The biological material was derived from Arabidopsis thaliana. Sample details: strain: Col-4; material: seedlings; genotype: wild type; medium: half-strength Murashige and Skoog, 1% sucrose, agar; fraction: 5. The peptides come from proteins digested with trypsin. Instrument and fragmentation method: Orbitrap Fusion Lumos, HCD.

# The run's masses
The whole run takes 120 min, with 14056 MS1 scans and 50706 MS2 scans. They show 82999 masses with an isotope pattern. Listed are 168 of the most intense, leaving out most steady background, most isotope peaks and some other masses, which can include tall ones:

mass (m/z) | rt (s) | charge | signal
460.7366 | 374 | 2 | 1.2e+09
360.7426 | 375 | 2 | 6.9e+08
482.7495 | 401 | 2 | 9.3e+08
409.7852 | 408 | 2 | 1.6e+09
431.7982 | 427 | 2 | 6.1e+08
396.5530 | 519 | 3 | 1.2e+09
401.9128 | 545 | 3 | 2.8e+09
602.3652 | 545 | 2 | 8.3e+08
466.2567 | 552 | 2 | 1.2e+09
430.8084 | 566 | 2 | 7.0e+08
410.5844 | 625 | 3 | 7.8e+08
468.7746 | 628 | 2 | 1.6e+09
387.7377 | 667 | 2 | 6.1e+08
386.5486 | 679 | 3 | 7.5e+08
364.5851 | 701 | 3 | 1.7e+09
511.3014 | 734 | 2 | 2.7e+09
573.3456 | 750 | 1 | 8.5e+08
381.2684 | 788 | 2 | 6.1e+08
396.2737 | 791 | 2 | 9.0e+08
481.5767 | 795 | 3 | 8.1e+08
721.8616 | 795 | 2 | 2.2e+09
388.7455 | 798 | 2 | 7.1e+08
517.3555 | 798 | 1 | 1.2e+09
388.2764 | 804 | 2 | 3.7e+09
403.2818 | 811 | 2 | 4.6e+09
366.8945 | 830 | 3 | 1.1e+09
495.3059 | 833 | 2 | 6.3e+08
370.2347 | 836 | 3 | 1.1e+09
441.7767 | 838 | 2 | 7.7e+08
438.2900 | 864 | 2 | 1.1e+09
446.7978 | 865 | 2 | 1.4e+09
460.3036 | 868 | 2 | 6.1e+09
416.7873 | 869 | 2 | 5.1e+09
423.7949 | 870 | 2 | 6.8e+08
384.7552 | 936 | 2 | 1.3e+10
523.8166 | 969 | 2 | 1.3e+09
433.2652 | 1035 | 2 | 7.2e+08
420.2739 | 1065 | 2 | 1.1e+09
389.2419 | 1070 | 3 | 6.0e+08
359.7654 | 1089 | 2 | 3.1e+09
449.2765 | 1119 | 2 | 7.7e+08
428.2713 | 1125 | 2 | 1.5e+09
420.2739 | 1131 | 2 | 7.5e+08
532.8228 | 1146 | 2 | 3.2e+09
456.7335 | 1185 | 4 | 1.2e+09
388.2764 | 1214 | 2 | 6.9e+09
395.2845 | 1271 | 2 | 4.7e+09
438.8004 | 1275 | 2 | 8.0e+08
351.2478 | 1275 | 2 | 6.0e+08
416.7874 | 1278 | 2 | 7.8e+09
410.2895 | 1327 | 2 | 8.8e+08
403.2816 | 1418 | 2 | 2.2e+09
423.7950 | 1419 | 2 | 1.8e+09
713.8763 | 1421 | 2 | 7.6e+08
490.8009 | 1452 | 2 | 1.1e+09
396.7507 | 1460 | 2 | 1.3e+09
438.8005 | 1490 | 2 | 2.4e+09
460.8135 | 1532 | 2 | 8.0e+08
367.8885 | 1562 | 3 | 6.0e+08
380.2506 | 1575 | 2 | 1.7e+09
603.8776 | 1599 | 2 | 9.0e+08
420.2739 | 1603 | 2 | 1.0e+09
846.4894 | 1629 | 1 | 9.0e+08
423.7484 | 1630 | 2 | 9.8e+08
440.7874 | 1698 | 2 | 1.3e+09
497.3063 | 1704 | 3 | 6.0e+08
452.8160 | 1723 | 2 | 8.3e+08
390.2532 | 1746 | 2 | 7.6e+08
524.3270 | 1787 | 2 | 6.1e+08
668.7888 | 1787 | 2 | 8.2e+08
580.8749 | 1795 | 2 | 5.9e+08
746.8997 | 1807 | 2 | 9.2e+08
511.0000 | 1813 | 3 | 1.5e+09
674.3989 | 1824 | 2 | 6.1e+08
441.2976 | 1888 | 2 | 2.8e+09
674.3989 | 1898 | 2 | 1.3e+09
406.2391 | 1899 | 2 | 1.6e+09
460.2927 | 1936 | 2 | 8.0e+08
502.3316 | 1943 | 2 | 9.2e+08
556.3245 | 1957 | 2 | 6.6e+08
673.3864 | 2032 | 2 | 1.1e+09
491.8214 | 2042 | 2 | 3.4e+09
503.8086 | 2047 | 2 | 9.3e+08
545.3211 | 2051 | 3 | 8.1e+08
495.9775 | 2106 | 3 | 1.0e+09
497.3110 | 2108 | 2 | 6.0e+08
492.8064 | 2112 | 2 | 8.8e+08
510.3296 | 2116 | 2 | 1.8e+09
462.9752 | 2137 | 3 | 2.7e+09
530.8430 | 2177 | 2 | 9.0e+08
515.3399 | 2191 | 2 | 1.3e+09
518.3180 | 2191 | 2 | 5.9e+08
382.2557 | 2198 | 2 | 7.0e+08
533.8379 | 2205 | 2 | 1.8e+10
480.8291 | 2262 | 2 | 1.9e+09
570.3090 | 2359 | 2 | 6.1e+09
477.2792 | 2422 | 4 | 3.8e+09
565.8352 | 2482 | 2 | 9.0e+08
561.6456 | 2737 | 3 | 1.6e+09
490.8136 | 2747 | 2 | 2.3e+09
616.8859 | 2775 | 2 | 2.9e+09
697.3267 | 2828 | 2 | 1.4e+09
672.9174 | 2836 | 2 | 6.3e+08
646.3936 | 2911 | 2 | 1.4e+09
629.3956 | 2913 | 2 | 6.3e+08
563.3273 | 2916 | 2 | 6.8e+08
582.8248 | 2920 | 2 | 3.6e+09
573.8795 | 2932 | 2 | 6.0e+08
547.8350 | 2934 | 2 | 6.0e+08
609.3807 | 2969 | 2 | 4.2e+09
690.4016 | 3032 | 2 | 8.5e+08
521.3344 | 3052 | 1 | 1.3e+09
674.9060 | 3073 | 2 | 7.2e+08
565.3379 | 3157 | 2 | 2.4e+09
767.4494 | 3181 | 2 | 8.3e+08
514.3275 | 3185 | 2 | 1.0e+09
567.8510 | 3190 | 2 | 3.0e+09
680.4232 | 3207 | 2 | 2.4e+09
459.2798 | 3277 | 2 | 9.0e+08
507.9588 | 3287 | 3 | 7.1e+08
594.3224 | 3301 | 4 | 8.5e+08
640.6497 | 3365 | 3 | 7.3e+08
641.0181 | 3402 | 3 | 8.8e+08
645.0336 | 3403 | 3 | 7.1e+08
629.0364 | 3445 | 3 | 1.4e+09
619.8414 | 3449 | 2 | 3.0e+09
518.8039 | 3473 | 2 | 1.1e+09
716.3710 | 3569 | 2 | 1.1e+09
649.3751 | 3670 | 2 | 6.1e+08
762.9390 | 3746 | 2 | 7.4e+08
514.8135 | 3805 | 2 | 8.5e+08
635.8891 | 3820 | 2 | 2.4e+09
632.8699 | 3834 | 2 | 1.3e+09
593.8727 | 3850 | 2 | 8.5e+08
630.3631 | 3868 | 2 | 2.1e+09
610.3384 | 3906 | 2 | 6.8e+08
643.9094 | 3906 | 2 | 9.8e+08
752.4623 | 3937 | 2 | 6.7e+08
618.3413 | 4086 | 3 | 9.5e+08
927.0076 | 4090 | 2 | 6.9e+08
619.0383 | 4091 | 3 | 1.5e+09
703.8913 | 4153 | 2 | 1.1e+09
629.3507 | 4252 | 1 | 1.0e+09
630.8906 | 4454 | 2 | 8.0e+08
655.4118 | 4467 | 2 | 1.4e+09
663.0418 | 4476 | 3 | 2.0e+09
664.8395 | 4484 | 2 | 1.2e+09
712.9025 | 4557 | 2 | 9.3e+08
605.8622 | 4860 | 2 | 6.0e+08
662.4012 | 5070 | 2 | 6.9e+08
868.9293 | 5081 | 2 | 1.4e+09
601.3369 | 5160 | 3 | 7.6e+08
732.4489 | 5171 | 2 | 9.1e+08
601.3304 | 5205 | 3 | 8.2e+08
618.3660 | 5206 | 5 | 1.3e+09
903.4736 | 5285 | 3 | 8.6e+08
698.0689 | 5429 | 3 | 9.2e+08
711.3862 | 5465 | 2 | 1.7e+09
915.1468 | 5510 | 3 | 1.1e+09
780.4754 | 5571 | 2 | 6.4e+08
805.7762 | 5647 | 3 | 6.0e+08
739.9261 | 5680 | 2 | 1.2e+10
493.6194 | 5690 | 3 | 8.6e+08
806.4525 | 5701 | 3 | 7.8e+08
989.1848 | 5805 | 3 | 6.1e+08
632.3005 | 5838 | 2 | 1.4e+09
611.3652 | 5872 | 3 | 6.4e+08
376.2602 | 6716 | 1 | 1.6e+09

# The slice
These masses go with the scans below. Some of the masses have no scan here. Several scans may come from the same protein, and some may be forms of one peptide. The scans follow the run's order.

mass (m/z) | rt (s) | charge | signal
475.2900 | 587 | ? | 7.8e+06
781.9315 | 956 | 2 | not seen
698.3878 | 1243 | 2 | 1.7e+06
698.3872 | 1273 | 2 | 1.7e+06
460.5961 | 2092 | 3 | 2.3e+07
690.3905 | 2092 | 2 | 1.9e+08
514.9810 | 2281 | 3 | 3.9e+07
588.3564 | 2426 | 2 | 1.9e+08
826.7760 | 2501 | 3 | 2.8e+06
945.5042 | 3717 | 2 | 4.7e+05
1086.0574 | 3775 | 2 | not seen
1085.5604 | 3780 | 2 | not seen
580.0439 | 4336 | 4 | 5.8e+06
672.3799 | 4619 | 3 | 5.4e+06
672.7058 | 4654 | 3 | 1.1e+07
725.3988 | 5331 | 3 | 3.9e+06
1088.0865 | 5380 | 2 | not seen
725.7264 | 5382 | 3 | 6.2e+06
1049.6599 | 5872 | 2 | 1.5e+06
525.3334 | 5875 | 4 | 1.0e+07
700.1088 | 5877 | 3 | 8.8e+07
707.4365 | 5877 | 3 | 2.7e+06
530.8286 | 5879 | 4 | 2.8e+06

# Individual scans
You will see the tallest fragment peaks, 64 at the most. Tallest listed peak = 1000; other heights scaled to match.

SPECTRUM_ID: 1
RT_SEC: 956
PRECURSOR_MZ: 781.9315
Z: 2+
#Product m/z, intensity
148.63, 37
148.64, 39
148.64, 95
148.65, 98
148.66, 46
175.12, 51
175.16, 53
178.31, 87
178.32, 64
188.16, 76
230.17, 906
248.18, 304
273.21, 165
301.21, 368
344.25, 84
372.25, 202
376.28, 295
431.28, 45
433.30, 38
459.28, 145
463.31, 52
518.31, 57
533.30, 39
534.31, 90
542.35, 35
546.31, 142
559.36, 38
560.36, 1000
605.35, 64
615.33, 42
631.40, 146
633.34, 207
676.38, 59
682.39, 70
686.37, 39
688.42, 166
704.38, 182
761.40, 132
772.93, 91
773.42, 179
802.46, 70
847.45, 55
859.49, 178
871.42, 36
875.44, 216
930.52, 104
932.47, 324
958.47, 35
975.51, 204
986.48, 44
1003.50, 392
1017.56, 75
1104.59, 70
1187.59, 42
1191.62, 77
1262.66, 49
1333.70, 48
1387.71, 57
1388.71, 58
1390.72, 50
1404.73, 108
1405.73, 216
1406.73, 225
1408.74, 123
Best candidate: [TMT6plex]-AASSSAGNGAPSK[TMT6plex] [almost certain]
Source protein: Dihydrolipoyl dehydrogenase 2, chloroplastic (LPD2, F4JLP5)
Peak identities: 230.17 tag ion, 273.21 a1, 301.21 b1, 344.25 a2, 372.25 b2, 376.28 y1, 431.28 a3, 459.28 b3, 463.31 y2, 518.31 a4, 542.35 y3-H2O, 546.31 b4, 560.36 y3, 605.35 a5, 615.33 b5-H2O, 631.40 y4, 633.34 b5, 676.38 a6, 686.37 b6-H2O, 688.42 y5, 704.38 b6, 761.40 b7, 772.93 prec-H2O²⁺, 773.42 prec-NH3²⁺, 802.46 y6, 847.45 a8, 859.49 y7, 875.44 b8, 930.52 y8, 932.47 b9, 975.51 a10, 986.48 b10-NH3, 1003.50 b10, 1017.56 y9, 1104.59 y10, 1187.59 b12, 1191.62 y11, 1262.66 y12

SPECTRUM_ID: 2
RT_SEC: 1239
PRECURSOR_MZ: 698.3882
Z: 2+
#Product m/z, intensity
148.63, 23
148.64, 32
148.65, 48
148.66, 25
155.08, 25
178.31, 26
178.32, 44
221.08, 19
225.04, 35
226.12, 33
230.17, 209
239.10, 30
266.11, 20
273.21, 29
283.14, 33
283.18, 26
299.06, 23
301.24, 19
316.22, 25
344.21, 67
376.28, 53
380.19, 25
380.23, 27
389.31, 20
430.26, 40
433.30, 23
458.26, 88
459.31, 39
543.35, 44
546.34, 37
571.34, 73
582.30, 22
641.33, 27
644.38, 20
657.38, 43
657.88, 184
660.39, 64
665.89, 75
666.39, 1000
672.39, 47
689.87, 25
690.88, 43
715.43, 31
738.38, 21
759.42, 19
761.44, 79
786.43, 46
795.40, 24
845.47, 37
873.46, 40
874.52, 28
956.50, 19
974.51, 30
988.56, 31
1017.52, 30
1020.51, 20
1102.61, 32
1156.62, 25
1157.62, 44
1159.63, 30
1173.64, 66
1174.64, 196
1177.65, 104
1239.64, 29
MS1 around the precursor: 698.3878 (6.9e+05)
Best candidate: [TMT6plex]-NNLTNSM[Oxidation]K[TMT6plex] [highly likely]
Source protein: Dihydrolipoyl dehydrogenase 2, chloroplastic (LPD2, F4JLP5) (or a close relative)
Peak identities: 230.17 tag ion, 316.22 a1, 344.21 b1, 376.28 y1, 430.26 a2, 458.26 b2, 459.31 y2-CH4SO, 543.35 a3, 546.34 y3-CH4SO, 571.34 b3, 660.39 y4-CH4SO, 666.39 prec-CH4SO²⁺, 672.39 b4, 689.87 prec-NH3²⁺, 761.44 y5-CH4SO, 786.43 b5, 845.47 a6, 873.46 b6, 874.52 y6-CH4SO, 956.50 b7-CH4SO, 988.56 y7-CH4SO

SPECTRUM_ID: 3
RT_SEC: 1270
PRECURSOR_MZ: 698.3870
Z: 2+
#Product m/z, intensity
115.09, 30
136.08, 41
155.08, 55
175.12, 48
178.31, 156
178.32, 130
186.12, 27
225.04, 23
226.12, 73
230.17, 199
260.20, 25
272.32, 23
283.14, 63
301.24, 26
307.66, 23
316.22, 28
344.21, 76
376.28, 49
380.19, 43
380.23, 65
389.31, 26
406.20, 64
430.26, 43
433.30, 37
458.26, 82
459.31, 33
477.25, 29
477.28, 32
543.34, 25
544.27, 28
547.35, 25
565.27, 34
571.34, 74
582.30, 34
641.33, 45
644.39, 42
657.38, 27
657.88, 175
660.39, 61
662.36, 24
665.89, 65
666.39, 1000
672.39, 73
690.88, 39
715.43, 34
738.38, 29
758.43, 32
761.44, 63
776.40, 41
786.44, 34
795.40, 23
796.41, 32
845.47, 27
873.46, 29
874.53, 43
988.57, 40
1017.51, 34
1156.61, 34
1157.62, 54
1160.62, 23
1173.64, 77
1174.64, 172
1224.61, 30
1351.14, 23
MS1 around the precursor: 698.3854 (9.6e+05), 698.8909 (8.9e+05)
The same precursor as scan 2. Shared peaks include that scan's b1, b2, b3, b4, b5, b6 and y1.
Best candidate: [TMT6plex]-NNLTNSM[Oxidation]K[TMT6plex] [highly likely]
Source protein: Dihydrolipoyl dehydrogenase 2, chloroplastic (LPD2, F4JLP5) (or a close relative)
Peak identities: 230.17 tag ion, 316.22 a1, 344.21 b1, 376.28 y1, 430.26 a2, 458.26 b2, 459.31 y2-CH4SO, 543.34 a3, 571.34 b3, 660.39 y4-CH4SO, 666.39 prec-CH4SO²⁺, 672.39 b4, 758.43 a5, 761.44 y5-CH4SO, 786.44 b5, 845.47 a6, 873.46 b6, 874.53 y6-CH4SO, 988.57 y7-CH4SO

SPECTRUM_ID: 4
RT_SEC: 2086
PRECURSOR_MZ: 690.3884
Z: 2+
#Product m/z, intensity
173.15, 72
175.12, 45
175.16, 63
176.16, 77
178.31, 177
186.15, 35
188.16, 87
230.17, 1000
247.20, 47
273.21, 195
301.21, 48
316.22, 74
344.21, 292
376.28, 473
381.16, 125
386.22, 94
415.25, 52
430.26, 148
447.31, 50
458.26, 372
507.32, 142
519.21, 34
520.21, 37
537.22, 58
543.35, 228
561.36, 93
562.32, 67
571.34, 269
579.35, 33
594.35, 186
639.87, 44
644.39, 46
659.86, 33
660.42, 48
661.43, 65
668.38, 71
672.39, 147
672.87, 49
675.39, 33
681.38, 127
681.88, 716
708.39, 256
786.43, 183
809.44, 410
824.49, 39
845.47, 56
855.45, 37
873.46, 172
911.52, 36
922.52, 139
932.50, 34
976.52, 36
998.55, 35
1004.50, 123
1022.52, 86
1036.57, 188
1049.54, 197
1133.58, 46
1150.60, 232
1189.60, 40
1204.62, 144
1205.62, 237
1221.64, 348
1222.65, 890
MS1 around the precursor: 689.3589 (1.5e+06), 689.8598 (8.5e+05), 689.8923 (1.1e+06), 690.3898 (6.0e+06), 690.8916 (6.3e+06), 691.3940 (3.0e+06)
Against scan 3, this peptide measures about 16.00 Da lighter. Shared peaks include scan 3's b1, b2, b3, b4, b5, b6 and y1.
Best candidate: [TMT6plex]-NNLTNSMK[TMT6plex] [almost certain]
Source protein: Dihydrolipoyl dehydrogenase 2, chloroplastic (LPD2, F4JLP5) (or a close relative)
Peak identities: 230.17 tag ion, 316.22 a1, 344.21 b1, 376.28 y1, 430.26 a2, 458.26 b2, 507.32 y2, 543.35 a3, 571.34 b3, 594.35 y3, 644.39 a4, 672.39 b4, 681.38 prec-H2O²⁺, 681.88 prec-NH3²⁺, 708.39 y4, 786.43 b5, 809.44 y5, 845.47 a6, 855.45 b6-H2O, 873.46 b6, 922.52 y6, 976.52 a7, 1004.50 b7, 1036.57 y7

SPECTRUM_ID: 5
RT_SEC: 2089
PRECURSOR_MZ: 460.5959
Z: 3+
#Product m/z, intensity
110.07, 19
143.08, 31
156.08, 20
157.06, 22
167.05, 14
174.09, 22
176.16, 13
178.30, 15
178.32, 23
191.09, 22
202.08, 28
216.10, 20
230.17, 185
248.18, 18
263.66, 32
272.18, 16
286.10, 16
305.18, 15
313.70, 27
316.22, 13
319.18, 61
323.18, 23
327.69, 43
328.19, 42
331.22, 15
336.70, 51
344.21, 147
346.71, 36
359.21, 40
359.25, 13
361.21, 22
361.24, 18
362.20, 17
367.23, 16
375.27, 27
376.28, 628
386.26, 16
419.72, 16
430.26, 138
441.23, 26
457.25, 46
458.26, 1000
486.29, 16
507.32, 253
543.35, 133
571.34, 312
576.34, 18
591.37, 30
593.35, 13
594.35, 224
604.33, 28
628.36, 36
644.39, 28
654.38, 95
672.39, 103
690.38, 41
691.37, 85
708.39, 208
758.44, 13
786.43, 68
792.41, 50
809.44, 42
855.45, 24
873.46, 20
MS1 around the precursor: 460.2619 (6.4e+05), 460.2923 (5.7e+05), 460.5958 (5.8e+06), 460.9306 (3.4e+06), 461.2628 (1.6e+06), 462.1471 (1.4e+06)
The same neutral mass as scan 4, at another charge and at about the same time. Recurring here: that scan's b4, b5, b6, y1, y2, y3, y4 and y5.
Best candidate: [TMT6plex]-NNLTNSMK[TMT6plex] [almost certain]
Source protein: Dihydrolipoyl dehydrogenase 2, chloroplastic (LPD2, F4JLP5) (or a close relative)
Peak identities: 174.09 int NS-CO, 202.08 int NS, 216.10 int TN, 230.17 tag ion, 316.22 a1, 344.21 b1, 359.25 y1-NH3, 376.28 y1, 430.26 a2, 441.23 b2-NH3, 458.26 b2, 507.32 y2, 543.35 a3, 571.34 b3, 576.34 y3-H2O, 594.35 y3, 644.39 a4, 654.38 b4-H2O, 672.39 b4, 690.38 y4-H2O, 691.37 y4-NH3, 708.39 y4, 758.44 a5, 786.43 b5, 792.41 y5-NH3, 809.44 y5, 855.45 b6-H2O, 873.46 b6

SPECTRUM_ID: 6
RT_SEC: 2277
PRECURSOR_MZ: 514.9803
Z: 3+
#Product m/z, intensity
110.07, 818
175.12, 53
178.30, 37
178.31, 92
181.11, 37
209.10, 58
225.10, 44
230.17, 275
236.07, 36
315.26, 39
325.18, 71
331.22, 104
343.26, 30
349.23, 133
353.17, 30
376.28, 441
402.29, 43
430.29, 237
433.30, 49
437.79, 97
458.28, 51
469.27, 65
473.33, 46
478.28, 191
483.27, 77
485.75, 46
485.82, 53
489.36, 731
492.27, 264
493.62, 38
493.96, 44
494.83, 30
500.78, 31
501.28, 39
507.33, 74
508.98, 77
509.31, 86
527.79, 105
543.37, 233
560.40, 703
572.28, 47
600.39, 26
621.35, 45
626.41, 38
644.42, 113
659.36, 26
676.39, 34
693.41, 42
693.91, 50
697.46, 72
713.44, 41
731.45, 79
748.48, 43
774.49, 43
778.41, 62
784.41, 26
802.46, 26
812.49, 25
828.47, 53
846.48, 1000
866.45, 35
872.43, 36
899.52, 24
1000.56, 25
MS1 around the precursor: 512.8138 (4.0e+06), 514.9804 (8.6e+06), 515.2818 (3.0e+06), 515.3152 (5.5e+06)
Best candidate: [TMT6plex]-TVITSDHALK[TMT6plex] [almost certain]
Source protein: Dihydrolipoyl dehydrogenase 2, chloroplastic (LPD2, F4JLP5) (or a close relative)
Peak identities: 110.07 Imm-H, 181.11 int HA-CO, 209.10 int HA, 230.17 tag ion, 331.22 b1, 349.23 y4²⁺, 376.28 y1, 402.29 a2, 430.29 b2, 483.27 b7-H2O²⁺, 489.36 y2, 492.27 b7²⁺, 500.78 y7²⁺, 501.28 y7²⁺ M+1, 508.98 prec-H2O³⁺, 509.31 prec-H2O³⁺ M+1, 527.79 b8²⁺, 543.37 b3, 560.40 y3, 626.41 b4-H2O, 644.42 b4, 697.46 y4, 713.44 b5-H2O, 731.45 b5, 812.49 y5, 828.47 b6-H2O, 846.48 b6, 899.52 y6, 1000.56 y7

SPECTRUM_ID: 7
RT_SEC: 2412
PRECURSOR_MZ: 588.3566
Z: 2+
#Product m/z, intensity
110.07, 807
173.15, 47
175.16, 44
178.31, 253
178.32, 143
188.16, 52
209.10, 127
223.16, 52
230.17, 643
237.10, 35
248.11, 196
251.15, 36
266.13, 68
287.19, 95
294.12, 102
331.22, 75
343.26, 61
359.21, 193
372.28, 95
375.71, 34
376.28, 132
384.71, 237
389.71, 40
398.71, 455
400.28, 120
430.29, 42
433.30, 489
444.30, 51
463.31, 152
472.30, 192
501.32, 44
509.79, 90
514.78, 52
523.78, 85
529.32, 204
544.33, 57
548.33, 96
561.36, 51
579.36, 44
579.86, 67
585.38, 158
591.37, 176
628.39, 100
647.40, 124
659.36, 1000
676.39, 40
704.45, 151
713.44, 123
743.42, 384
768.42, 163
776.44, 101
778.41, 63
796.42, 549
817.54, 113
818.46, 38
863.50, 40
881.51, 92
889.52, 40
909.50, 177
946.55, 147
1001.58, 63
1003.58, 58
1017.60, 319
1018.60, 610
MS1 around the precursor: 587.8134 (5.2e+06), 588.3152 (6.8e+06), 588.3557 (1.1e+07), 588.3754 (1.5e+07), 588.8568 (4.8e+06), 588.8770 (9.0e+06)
Best candidate: [TMT6plex]-GIEVDGK[TMT6plex] [almost certain]
Source protein: Dihydrolipoyl dehydrogenase 2, chloroplastic (LPD2, F4JLP5) (or a close relative)
Peak identities: 230.17 tag ion, 287.19 b1, 372.28 a2, 376.28 y1, 400.28 b2, 433.30 y2, 501.32 a3, 529.32 b3, 548.33 y3, 628.39 b4, 647.40 y4, 743.42 b5, 776.44 y5, 889.52 y6

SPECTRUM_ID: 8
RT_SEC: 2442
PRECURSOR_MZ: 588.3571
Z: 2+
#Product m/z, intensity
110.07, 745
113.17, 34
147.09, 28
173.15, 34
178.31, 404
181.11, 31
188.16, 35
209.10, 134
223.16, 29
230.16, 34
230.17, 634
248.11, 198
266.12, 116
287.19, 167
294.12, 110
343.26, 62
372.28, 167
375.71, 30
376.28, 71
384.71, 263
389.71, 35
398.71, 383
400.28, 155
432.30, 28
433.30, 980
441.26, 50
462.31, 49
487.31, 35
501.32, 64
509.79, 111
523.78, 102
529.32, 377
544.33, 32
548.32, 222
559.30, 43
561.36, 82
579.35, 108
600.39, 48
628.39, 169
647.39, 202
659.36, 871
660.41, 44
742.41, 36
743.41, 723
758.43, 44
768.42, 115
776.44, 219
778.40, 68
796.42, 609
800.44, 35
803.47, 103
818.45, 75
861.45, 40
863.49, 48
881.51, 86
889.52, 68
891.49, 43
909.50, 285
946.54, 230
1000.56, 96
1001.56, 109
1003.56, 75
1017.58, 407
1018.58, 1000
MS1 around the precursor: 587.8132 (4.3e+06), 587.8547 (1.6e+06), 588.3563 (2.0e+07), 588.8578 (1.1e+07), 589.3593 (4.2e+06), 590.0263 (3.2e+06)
Same precursor as scan 7 and at about the same time. The peaks in common include that scan's b4, b5, y1, y2, y3, y4, y5 and y6.
Best candidate: [TMT6plex]-GIEVDGK[TMT6plex] [almost certain]
Source protein: Dihydrolipoyl dehydrogenase 2, chloroplastic (LPD2, F4JLP5) (or a close relative)
Peak identities: 230.17 tag ion, 287.19 b1, 372.28 a2, 376.28 y1, 400.28 b2, 433.30 y2, 501.32 a3, 529.32 b3, 548.32 y3, 579.35 prec-H2O²⁺, 600.39 a4, 628.39 b4, 647.39 y4, 743.41 b5, 758.43 y5-H2O, 776.44 y5, 800.44 b6, 889.52 y6

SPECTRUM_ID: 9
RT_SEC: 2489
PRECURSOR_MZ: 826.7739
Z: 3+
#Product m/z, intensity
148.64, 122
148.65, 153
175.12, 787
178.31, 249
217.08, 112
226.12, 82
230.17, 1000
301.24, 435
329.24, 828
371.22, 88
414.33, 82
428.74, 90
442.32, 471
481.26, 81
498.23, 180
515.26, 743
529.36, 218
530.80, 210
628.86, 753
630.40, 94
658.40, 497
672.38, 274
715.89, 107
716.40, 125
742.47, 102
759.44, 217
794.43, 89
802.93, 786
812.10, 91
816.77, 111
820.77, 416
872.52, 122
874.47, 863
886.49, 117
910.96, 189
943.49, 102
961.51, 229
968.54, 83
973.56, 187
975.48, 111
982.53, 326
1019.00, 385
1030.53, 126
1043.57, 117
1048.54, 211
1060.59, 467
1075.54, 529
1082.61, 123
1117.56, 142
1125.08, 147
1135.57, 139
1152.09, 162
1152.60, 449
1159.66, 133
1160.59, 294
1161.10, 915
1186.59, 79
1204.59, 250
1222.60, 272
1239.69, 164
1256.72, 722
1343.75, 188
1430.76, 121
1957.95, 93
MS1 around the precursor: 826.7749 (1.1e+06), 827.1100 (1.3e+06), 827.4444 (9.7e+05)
Best candidate: [TMT6plex]-VISETDSSSSPVSTK[TMT6plex]PQDR [almost certain]
Source protein: Uric acid degradation bifunctional protein TTL (TTL, Q9LVM5)
Peak identities: 175.12 y1, 217.08 int SE, 226.12 int PQ, 230.17 tag ion, 301.24 a1, 329.24 b1, 414.33 a2, 442.32 b2, 498.23 y4-NH3, 515.26 y4, 529.36 b3, 530.80 y7²⁺, 628.86 y9²⁺, 630.40 a4, 658.40 b4, 672.38 y10²⁺, 715.89 y11²⁺, 716.40 y11²⁺ M+1, 742.47 int PVSTK[TMT6plex], 759.44 b5, 802.93 y13²⁺, 820.77 prec-H2O³⁺, 872.52 y5, 874.47 b6, 910.96 y15²⁺, 943.49 b7-H2O, 961.51 b7, 973.56 y6, 975.48 y16²⁺, 982.53 b15²⁺, 1019.00 y17²⁺, 1030.53 b8-H2O, 1043.57 y7-NH3, 1048.54 b8, 1060.59 y7, 1075.54 y18²⁺, 1117.56 b9-H2O, 1135.57 b9, 1152.60 b18²⁺, 1159.66 y8, 1204.59 b10-H2O, 1222.60 b10, 1239.69 y9-NH3, 1256.72 y9, 1343.75 y10

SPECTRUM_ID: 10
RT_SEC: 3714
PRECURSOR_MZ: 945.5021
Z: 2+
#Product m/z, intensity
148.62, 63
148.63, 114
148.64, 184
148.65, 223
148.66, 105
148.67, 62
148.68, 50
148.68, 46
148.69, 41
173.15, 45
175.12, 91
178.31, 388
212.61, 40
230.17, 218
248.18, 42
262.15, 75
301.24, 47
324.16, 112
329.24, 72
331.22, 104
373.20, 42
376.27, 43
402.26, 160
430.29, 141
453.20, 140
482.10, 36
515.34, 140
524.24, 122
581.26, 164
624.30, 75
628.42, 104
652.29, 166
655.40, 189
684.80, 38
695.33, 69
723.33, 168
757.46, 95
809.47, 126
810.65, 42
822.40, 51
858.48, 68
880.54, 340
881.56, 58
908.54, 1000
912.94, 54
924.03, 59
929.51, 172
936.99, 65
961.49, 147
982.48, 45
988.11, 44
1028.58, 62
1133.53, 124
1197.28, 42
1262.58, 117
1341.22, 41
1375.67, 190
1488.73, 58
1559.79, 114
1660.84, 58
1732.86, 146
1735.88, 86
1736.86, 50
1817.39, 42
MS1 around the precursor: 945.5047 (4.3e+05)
Best candidate: [TMT6plex]-TAIIEGDVVGGTC[Carbamidomethyl]VNR [almost certain]
Source protein: Dihydrolipoyl dehydrogenase 2, chloroplastic (LPD2, F4JLP5) (or a close relative)
Peak identities: 175.12 y1, 230.17 tag ion, 331.22 b1, 402.26 b2, 515.34 b3, 628.42 b4, 757.46 b5, 929.51 b7, 936.99 prec-NH3²⁺, 961.49 y9, 1028.58 b8, 1133.53 y11, 1262.58 y12, 1375.67 y13, 1559.79 y15

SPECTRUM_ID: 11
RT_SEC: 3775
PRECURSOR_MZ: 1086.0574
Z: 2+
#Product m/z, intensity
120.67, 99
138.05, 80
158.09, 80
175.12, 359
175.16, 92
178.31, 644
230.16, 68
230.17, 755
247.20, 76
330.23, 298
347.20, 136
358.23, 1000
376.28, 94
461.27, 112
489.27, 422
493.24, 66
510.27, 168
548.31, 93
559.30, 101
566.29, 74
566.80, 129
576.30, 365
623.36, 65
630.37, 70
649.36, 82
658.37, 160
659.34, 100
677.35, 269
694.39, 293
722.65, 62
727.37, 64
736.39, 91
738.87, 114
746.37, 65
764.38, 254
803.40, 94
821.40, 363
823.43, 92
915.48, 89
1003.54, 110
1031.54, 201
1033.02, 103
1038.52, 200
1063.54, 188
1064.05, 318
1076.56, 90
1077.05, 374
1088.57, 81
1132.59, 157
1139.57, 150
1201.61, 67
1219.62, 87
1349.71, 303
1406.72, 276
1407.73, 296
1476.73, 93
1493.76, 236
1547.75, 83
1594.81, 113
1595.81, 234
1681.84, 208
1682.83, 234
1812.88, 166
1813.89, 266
Best candidate: [TMT6plex]-QMSTSGPLTSQEAIYTAR with an M+1 precursor [almost certain]
Source protein: Uric acid degradation bifunctional protein TTL (TTL, Q9LVM5)
Peak identities: 158.09 y1-NH3, 175.12 y1, 230.17 tag ion, 330.23 a1, 347.20 y3, 358.23 b1, 461.27 a2, 489.27 b2, 493.24 y4-NH3, 510.27 y4, 548.31 a3, 576.30 b3, 623.36 y5, 659.34 b4-H2O, 677.35 b4, 694.39 y6, 736.39 a5, 738.87 y14-NH3²⁺, 746.37 b5-H2O, 764.38 b5, 803.40 b6-H2O, 821.40 b6, 823.43 y7, 1003.54 a8, 1031.54 b8, 1038.52 y9, 1076.56 prec-H2O²⁺, 1077.05 prec-NH3²⁺, 1132.59 b9, 1139.57 y10, 1201.61 b10-H2O, 1219.62 b10, 1349.71 y12, 1406.72 y13, 1407.73 y13 M+1, 1476.73 b12, 1493.76 y14, 1547.75 b13, 1594.81 y15, 1595.81 y15 M+1, 1681.84 y16, 1682.83 y16 M+1, 1812.88 y17, 1813.89 y17 M+1

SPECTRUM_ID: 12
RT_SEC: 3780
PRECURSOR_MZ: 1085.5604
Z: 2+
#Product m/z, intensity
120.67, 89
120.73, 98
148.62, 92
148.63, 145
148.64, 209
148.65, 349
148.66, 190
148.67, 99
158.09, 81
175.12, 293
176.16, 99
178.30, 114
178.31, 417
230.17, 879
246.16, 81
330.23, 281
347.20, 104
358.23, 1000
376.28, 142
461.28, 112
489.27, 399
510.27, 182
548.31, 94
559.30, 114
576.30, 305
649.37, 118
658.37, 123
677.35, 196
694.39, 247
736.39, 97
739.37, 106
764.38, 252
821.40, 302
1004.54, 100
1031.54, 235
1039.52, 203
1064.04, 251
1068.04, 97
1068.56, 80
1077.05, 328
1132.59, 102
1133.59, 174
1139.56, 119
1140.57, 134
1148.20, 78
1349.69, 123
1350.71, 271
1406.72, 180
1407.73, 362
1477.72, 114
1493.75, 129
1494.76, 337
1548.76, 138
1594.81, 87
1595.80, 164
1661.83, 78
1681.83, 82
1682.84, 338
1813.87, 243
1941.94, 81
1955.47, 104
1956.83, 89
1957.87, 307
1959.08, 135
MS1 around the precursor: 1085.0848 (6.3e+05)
Best candidate: [TMT6plex]-QMSTSGPLTSQEAIYTAR [almost certain]
Source protein: Uric acid degradation bifunctional protein TTL (TTL, Q9LVM5)
Peak identities: 158.09 y1-NH3, 175.12 y1, 230.17 tag ion, 246.16 y2, 330.23 a1, 347.20 y3, 358.23 b1, 461.28 a2, 489.27 b2, 510.27 y4, 548.31 a3, 576.30 b3, 677.35 b4, 694.39 y6, 736.39 a5, 764.38 b5, 821.40 b6, 1031.54 b8, 1132.59 b9, 1139.56 y10, 1349.69 y12, 1406.72 y13, 1493.75 y14, 1594.81 y15, 1595.80 y15 M+1, 1681.83 y16

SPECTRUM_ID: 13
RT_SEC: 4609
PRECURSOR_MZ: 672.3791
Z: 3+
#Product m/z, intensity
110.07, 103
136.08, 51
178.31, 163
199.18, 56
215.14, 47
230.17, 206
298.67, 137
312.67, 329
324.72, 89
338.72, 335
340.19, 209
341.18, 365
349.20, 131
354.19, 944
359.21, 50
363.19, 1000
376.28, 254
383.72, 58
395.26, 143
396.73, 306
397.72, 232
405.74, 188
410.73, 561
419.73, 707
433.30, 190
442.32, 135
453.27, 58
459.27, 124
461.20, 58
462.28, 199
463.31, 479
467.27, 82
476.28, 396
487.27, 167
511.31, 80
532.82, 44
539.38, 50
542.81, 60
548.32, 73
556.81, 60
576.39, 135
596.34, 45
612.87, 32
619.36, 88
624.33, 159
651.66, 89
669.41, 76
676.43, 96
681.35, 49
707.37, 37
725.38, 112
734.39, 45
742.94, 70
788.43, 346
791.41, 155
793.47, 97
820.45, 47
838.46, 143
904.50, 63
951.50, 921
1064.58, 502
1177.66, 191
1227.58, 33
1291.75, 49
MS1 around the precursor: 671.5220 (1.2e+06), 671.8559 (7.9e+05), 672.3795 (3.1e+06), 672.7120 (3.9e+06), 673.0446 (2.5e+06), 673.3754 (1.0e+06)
Best candidate: [TMT6plex]-LVPHLYC[Carbamidomethyl]IGDANGK[TMT6plex] [highly likely]
Source protein: Dihydrolipoyl dehydrogenase 2, chloroplastic (LPD2, F4JLP5)
Peak identities: 110.07 Imm-H, 136.08 Imm-Y, 230.17 tag ion, 338.72 b4²⁺, 376.28 y1, 395.26 b5²⁺, 433.30 y2, 442.32 b2, 539.38 b3, 556.81 b7²⁺, 676.43 b4

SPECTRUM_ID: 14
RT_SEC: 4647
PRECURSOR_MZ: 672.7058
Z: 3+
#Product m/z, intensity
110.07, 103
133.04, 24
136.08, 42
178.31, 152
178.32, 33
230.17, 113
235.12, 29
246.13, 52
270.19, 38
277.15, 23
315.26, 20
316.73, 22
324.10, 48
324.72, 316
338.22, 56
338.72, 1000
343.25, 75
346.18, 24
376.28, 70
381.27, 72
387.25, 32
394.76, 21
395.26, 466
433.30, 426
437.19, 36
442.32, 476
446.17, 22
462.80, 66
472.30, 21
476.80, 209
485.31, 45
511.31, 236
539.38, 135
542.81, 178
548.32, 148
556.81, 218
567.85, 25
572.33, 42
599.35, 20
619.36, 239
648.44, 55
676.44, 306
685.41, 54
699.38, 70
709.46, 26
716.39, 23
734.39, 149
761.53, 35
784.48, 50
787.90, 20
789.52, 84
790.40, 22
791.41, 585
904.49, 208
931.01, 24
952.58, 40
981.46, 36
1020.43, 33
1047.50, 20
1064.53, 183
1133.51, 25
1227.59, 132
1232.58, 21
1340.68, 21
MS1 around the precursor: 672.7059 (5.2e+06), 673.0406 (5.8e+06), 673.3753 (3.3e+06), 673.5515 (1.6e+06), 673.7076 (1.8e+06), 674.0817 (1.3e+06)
Compared with scan 13, the neutral mass is about 0.98 Da heavier. Shared peaks include scan 13's b2, b3, b4, b4²⁺, b5²⁺, b7²⁺, y1 and y2.
Best candidate: [TMT6plex]-LVPHLYC[Carbamidomethyl]IGDAN[Deamidated]GK[TMT6plex] [almost certain]
Source protein: Dihydrolipoyl dehydrogenase 2, chloroplastic (LPD2, F4JLP5)
Peak identities: 110.07 Imm-H, 133.04 Imm-C(cam), 136.08 Imm-Y, 230.17 tag ion, 235.12 int PH, 277.15 int LY, 315.26 a1, 324.10 int YC[Carbamidomethyl], 338.72 b4²⁺, 343.25 b1, 376.28 y1, 395.26 b5²⁺, 433.30 y2, 437.19 int LYC[Carbamidomethyl], 442.32 b2, 446.17 int C[Carbamidomethyl]IGD, 476.80 b6²⁺, 539.38 b3, 548.32 y3, 556.81 b7²⁺, 619.36 y4, 648.44 a4, 676.44 b4, 699.38 b10²⁺, 734.39 y5, 761.53 a5, 787.90 y12²⁺, 789.52 b5, 791.41 y6, 904.49 y7, 952.58 b6, 1047.50 y8-NH3, 1064.53 y8, 1227.59 y9, 1340.68 y10

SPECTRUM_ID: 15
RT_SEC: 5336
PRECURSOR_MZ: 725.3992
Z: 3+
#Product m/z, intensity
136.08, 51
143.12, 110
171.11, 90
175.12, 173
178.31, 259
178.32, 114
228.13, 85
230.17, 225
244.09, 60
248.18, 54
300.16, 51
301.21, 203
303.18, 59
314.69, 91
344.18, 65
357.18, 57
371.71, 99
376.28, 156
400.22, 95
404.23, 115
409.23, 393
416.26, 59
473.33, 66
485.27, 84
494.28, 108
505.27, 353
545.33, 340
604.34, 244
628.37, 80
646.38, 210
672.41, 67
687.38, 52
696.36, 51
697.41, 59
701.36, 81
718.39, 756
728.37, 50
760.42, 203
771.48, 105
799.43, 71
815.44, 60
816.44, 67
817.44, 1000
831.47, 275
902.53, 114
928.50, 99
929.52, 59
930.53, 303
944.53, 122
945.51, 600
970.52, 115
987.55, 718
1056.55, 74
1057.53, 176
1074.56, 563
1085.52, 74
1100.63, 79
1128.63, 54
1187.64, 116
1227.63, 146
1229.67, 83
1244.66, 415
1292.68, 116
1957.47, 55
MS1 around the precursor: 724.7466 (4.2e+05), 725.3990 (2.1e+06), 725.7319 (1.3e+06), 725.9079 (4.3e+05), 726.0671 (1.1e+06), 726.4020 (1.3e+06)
Best candidate: [TMT6plex]-APFTNGLGLENINVTTQR [almost certain]
Source protein: Dihydrolipoyl dehydrogenase 2, chloroplastic (LPD2, F4JLP5)
Peak identities: 143.12 int GL-CO, 171.11 int GL, 175.12 y1, 228.13 int NI, 230.17 tag ion, 244.09 int EN, 300.16 int GLE, 301.21 b1, 303.18 y2, 357.18 int LEN, 404.23 y3, 505.27 y4, 545.33 b3, 604.34 y5, 628.37 b4-H2O, 646.38 b4, 701.36 y6-NH3, 718.39 y6, 760.42 b5, 799.43 b6-H2O, 815.44 y15²⁺, 817.44 b6, 831.47 y7, 902.53 a7, 930.53 b7, 945.51 y8, 970.52 b8-NH3, 987.55 b8, 1056.55 y9-H2O, 1057.53 y9-NH3, 1074.56 y9, 1100.63 b9, 1187.64 y10, 1227.63 y11-NH3, 1229.67 b10, 1244.66 y11

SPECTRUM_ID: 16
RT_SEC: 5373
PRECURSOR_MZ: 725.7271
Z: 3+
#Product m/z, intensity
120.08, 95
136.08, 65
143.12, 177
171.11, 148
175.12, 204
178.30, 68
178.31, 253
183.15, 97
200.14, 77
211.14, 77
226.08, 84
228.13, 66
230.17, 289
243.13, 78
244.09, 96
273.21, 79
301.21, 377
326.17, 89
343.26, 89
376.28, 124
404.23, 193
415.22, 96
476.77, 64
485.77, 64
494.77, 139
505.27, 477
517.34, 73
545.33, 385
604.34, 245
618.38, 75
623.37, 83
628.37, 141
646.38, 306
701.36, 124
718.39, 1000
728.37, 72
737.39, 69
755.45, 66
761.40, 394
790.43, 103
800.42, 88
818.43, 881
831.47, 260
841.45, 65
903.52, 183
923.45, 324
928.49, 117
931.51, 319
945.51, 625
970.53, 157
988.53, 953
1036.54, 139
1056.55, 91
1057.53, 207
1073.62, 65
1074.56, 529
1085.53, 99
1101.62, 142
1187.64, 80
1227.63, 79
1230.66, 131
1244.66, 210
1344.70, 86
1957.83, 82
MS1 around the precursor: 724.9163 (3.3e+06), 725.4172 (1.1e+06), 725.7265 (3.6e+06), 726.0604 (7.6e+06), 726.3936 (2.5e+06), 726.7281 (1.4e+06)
Relative to scan 15, the neutral mass is about 0.98 Da heavier. The peaks in common include that scan's y4, y5, y6, y7, y8, y9, y10 and y11. Moved by the same mass: that scan's b5 to 761.40, b6 to 818.43, b7 to 931.51, b8 to 988.53, b9 to 1101.62.
Best candidate: [TMT6plex]-APFTN[Deamidated]GLGLENINVTTQR [almost certain]
Source protein: Dihydrolipoyl dehydrogenase 2, chloroplastic (LPD2, F4JLP5)
Peak identities: 120.08 Imm-F, 143.12 int GL-CO, 171.11 int GL, 175.12 y1, 200.14 int NI-CO, 226.08 int EN-H2O, 228.13 int NI, 230.17 tag ion, 243.13 int LE, 244.09 int EN, 273.21 a1, 301.21 b1, 404.23 y3, 505.27 y4, 517.34 a3, 545.33 b3, 604.34 y5, 618.38 a4, 628.37 b4-H2O, 646.38 b4, 701.36 y6-NH3, 718.39 y6, 761.40 b5, 790.43 a6, 800.42 b6-H2O, 818.43 b6, 831.47 y7, 903.52 a7, 928.49 y8-NH3, 931.51 b7, 945.51 y8, 970.53 b8-H2O, 988.53 b8, 1056.55 y9-H2O, 1057.53 y9-NH3, 1073.62 a9, 1074.56 y9, 1101.62 b9, 1187.64 y10, 1227.63 y11-NH3, 1230.66 b10, 1244.66 y11, 1344.70 b11

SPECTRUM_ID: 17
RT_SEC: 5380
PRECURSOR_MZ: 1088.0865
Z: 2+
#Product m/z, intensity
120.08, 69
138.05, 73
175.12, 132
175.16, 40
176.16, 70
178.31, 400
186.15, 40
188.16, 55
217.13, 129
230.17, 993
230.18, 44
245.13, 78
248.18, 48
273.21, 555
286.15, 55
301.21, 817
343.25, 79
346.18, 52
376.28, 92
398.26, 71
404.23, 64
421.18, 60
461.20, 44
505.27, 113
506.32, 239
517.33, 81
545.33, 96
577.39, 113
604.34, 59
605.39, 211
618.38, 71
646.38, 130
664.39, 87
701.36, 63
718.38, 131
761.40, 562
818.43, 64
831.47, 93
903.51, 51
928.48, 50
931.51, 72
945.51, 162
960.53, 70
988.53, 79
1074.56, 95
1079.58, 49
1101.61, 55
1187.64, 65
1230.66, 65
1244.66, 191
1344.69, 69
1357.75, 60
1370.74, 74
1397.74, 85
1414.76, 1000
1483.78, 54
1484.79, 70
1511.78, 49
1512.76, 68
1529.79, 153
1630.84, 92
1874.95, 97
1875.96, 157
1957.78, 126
The same neutral mass as scan 16, in a different charge state and at about the same time. The peaks in common include scan 16's y4, y5, y6, y7, y8, y9, y10 and y11.
Best candidate: [TMT6plex]-APFTN[Deamidated]GLGLENINVTTQR [almost certain]
Source protein: Dihydrolipoyl dehydrogenase 2, chloroplastic (LPD2, F4JLP5)
Peak identities: 120.08 Imm-F, 175.12 y1, 217.13 int PF-CO, 230.17 tag ion, 245.13 int PF, 273.21 a1, 286.15 y2-NH3, 301.21 b1, 346.18 int PFT, 398.26 b2, 404.23 y3, 461.20 int PFTN[Deamidated], 505.27 y4, 517.33 a3, 545.33 b3, 604.34 y5, 618.38 a4, 646.38 b4, 701.36 y6-NH3, 718.38 y6, 761.40 b5, 818.43 b6, 831.47 y7, 903.51 a7, 928.48 y8-NH3, 931.51 b7, 945.51 y8, 988.53 b8, 1074.56 y9, 1079.58 prec-NH3²⁺, 1101.61 b9, 1187.64 y10, 1230.66 b10, 1244.66 y11, 1344.69 b11, 1357.75 y12, 1397.74 y13-NH3, 1414.76 y13, 1511.78 y14-H2O, 1512.76 y14-NH3, 1529.79 y14, 1630.84 y15, 1874.95 y17, 1875.96 y17 M+1

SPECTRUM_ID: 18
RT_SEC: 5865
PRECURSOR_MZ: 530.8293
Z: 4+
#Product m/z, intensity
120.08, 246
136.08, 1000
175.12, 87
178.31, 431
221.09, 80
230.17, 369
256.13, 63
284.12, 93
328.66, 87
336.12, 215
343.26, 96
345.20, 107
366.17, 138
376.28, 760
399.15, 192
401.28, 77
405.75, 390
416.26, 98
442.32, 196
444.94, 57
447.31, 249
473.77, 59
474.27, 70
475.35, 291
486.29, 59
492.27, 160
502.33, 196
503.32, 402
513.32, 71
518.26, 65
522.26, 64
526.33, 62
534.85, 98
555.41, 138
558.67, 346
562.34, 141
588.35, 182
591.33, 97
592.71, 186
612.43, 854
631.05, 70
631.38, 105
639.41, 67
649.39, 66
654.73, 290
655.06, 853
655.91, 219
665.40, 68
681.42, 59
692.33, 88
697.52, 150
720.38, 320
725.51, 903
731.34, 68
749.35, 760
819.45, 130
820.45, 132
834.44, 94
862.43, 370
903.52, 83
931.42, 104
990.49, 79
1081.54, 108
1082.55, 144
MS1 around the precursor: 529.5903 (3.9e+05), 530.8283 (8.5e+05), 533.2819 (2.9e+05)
Best candidate: [TMT6plex]-DGK[TMT6plex]PVLIELIDAK[TMT6plex] with a sodium ion in place of a proton (+21.982 Da); the site is not settled [highly likely]
Source protein: Dihydrolipoyl dehydrogenase 2, chloroplastic (LPD2, F4JLP5) (or a close relative)
Peak identities: 230.17 tag ion, 345.20 b1, 376.28 y1, 405.75 y5²⁺, 447.31 y2, 526.33 prec-H2O⁴⁺, 534.85 b6²⁺, 592.71 y12³⁺, 655.91 b8²⁺, 681.42 y10²⁺

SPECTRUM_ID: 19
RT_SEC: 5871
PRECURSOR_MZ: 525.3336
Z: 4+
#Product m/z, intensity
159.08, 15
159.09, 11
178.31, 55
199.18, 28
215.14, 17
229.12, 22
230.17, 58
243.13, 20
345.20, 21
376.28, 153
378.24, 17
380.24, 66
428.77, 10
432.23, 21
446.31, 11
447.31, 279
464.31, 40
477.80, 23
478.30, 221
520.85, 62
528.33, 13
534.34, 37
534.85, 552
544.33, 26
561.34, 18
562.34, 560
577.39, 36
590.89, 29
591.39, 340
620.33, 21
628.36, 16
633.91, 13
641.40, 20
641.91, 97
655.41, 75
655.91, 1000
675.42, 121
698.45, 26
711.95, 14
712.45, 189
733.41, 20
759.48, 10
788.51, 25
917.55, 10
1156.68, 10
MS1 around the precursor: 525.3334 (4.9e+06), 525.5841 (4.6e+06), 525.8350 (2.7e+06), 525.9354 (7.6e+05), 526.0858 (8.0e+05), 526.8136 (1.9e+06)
Compared with scan 18, the neutral mass is about 21.98 Da lighter. Shared peaks include that scan's b1, b6²⁺, b8²⁺, y1 and y2.
Best candidate: [TMT6plex]-DGK[TMT6plex]PVLIELIDAK[TMT6plex] [almost certain]
Source protein: Dihydrolipoyl dehydrogenase 2, chloroplastic (LPD2, F4JLP5) (or a close relative)
Peak identities: 215.14 int IE-CO, 229.12 int ID, 230.17 tag ion, 243.13 int IE, 345.20 b1, 376.28 y1, 380.24 b3²⁺, 428.77 b4²⁺, 447.31 y2, 478.30 b5²⁺, 534.85 b6²⁺, 544.33 y3-H2O, 562.34 y3, 591.39 b7²⁺, 655.91 b8²⁺, 675.42 y4, 712.45 b9²⁺, 759.48 b3, 788.51 y5, 917.55 y6

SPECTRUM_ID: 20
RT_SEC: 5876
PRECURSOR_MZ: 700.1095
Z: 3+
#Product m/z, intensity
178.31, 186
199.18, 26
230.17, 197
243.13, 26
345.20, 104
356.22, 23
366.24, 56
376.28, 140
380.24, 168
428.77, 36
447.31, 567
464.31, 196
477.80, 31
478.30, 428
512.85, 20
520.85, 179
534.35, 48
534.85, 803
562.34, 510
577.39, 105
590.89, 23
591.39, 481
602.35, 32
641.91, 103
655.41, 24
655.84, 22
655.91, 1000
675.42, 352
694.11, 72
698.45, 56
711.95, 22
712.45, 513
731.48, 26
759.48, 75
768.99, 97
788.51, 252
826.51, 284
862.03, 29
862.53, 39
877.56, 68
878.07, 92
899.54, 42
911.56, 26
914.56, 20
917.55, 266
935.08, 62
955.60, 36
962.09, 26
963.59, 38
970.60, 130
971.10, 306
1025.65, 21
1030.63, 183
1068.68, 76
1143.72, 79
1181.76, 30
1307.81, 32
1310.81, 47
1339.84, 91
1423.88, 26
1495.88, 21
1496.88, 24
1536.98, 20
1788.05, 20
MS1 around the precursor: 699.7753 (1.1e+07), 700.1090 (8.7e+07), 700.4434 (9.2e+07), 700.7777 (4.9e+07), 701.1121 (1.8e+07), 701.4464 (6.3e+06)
The same neutral mass as scan 19, at another charge and at about the same time. Shared peaks include scan 19's b8²⁺, b9²⁺, y1, y2, y3, y4, y5 and y6.
Best candidate: [TMT6plex]-DGK[TMT6plex]PVLIELIDAK[TMT6plex] [almost certain]
Source protein: Dihydrolipoyl dehydrogenase 2, chloroplastic (LPD2, F4JLP5) (or a close relative)
Peak identities: 230.17 tag ion, 243.13 int IE, 345.20 b1, 356.22 int LIE, 376.28 y1, 380.24 b3²⁺, 428.77 b4²⁺, 447.31 y2, 478.30 b5²⁺, 534.85 b6²⁺, 562.34 y3, 591.39 b7²⁺, 655.91 b8²⁺, 675.42 y4, 694.11 prec-H2O³⁺, 712.45 b9²⁺, 731.48 a3, 759.48 b3, 768.99 b10²⁺, 788.51 y5, 826.51 b11²⁺, 862.03 b12²⁺, 862.53 b12²⁺ M+1, 877.56 y12²⁺, 878.07 y12²⁺ M+1, 899.54 y6-H2O, 917.55 y6, 955.60 b5, 1030.63 y7, 1068.68 b6, 1143.72 y8, 1181.76 b7, 1310.81 b8, 1339.84 y10, 1423.88 b9, 1536.98 b10

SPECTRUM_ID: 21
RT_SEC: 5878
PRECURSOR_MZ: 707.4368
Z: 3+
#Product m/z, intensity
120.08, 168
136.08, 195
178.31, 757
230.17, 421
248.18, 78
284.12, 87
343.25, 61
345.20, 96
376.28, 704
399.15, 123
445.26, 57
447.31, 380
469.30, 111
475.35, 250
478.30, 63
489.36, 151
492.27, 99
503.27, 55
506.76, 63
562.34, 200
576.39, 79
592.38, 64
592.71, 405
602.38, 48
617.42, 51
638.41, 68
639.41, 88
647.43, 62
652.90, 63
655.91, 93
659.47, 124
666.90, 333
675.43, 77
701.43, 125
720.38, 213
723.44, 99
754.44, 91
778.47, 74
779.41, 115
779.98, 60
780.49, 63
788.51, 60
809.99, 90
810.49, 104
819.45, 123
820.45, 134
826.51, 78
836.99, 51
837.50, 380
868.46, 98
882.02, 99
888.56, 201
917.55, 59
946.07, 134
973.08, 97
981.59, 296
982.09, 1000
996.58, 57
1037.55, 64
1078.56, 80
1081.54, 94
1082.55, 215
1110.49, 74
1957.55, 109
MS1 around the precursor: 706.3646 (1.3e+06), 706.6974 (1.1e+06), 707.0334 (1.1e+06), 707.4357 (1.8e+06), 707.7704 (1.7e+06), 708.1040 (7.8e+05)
Best candidate: unassigned

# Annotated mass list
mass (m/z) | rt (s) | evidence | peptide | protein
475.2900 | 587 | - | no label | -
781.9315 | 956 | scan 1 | [TMT6plex]-AASSSAGNGAPSK[TMT6plex] | LPD2
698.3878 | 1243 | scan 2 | [TMT6plex]-NNLTNSM[Oxidation]K[TMT6plex] | LPD2 (or a close relative)
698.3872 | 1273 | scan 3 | [TMT6plex]-NNLTNSM[Oxidation]K[TMT6plex] | LPD2 (or a close relative)
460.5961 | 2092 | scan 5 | [TMT6plex]-NNLTNSMK[TMT6plex] | LPD2 (or a close relative)
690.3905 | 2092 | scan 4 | [TMT6plex]-NNLTNSMK[TMT6plex] | LPD2 (or a close relative)
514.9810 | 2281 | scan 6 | [TMT6plex]-TVITSDHALK[TMT6plex] | LPD2 (or a close relative)
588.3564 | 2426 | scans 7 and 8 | [TMT6plex]-GIEVDGK[TMT6plex] | LPD2 (or a close relative)
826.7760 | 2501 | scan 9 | [TMT6plex]-VISETDSSSSPVSTK[TMT6plex]PQDR | TTL
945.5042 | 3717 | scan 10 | [TMT6plex]-TAIIEGDVVGGTC[Carbamidomethyl]VNR | LPD2 (or a close relative)
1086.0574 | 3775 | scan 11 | [TMT6plex]-QMSTSGPLTSQEAIYTAR with an M+1 precursor | TTL
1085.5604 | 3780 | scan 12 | [TMT6plex]-QMSTSGPLTSQEAIYTAR | TTL
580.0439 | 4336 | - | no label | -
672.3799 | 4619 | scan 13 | [TMT6plex]-LVPHLYC[Carbamidomethyl]IGDANGK[TMT6plex] | LPD2
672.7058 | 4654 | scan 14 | [TMT6plex]-LVPHLYC[Carbamidomethyl]IGDAN[Deamidated]GK[TMT6plex] | LPD2
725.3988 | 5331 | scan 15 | [TMT6plex]-APFTNGLGLENINVTTQR | LPD2
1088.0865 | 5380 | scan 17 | [TMT6plex]-APFTN[Deamidated]GLGLENINVTTQR | LPD2
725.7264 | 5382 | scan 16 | [TMT6plex]-APFTN[Deamidated]GLGLENINVTTQR | LPD2
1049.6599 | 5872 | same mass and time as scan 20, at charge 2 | [TMT6plex]-DGK[TMT6plex]PVLIELIDAK[TMT6plex] | LPD2 (or a close relative)
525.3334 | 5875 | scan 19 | [TMT6plex]-DGK[TMT6plex]PVLIELIDAK[TMT6plex] | LPD2 (or a close relative)
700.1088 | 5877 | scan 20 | [TMT6plex]-DGK[TMT6plex]PVLIELIDAK[TMT6plex] | LPD2 (or a close relative)
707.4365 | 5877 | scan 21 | no label | -
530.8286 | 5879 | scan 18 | [TMT6plex]-DGK[TMT6plex]PVLIELIDAK[TMT6plex] with a sodium ion in place of a proton (+21.982 Da) (unlocalised) | LPD2 (or a close relative)

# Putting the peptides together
- Scans 1, 2, 3, 4, 5, 6, 7, 8, 10, 13, 14, 15, 16, 17, 18, 19 and 20: 8 peptides of Dihydrolipoyl dehydrogenase 2, chloroplastic (LPD2, F4JLP5). These scans cover residues 69-81, 110-125, 179-186, 230-246, 324-336, 356-373 and 391-404 of its 567 residues. 5 of the peptides could also come from a close relative.
- Scans 9, 11 and 12: 2 peptides of Uric acid degradation bifunctional protein TTL (TTL, Q9LVM5). These scans cover residues 22-39 and 164-182 of its 324 residues.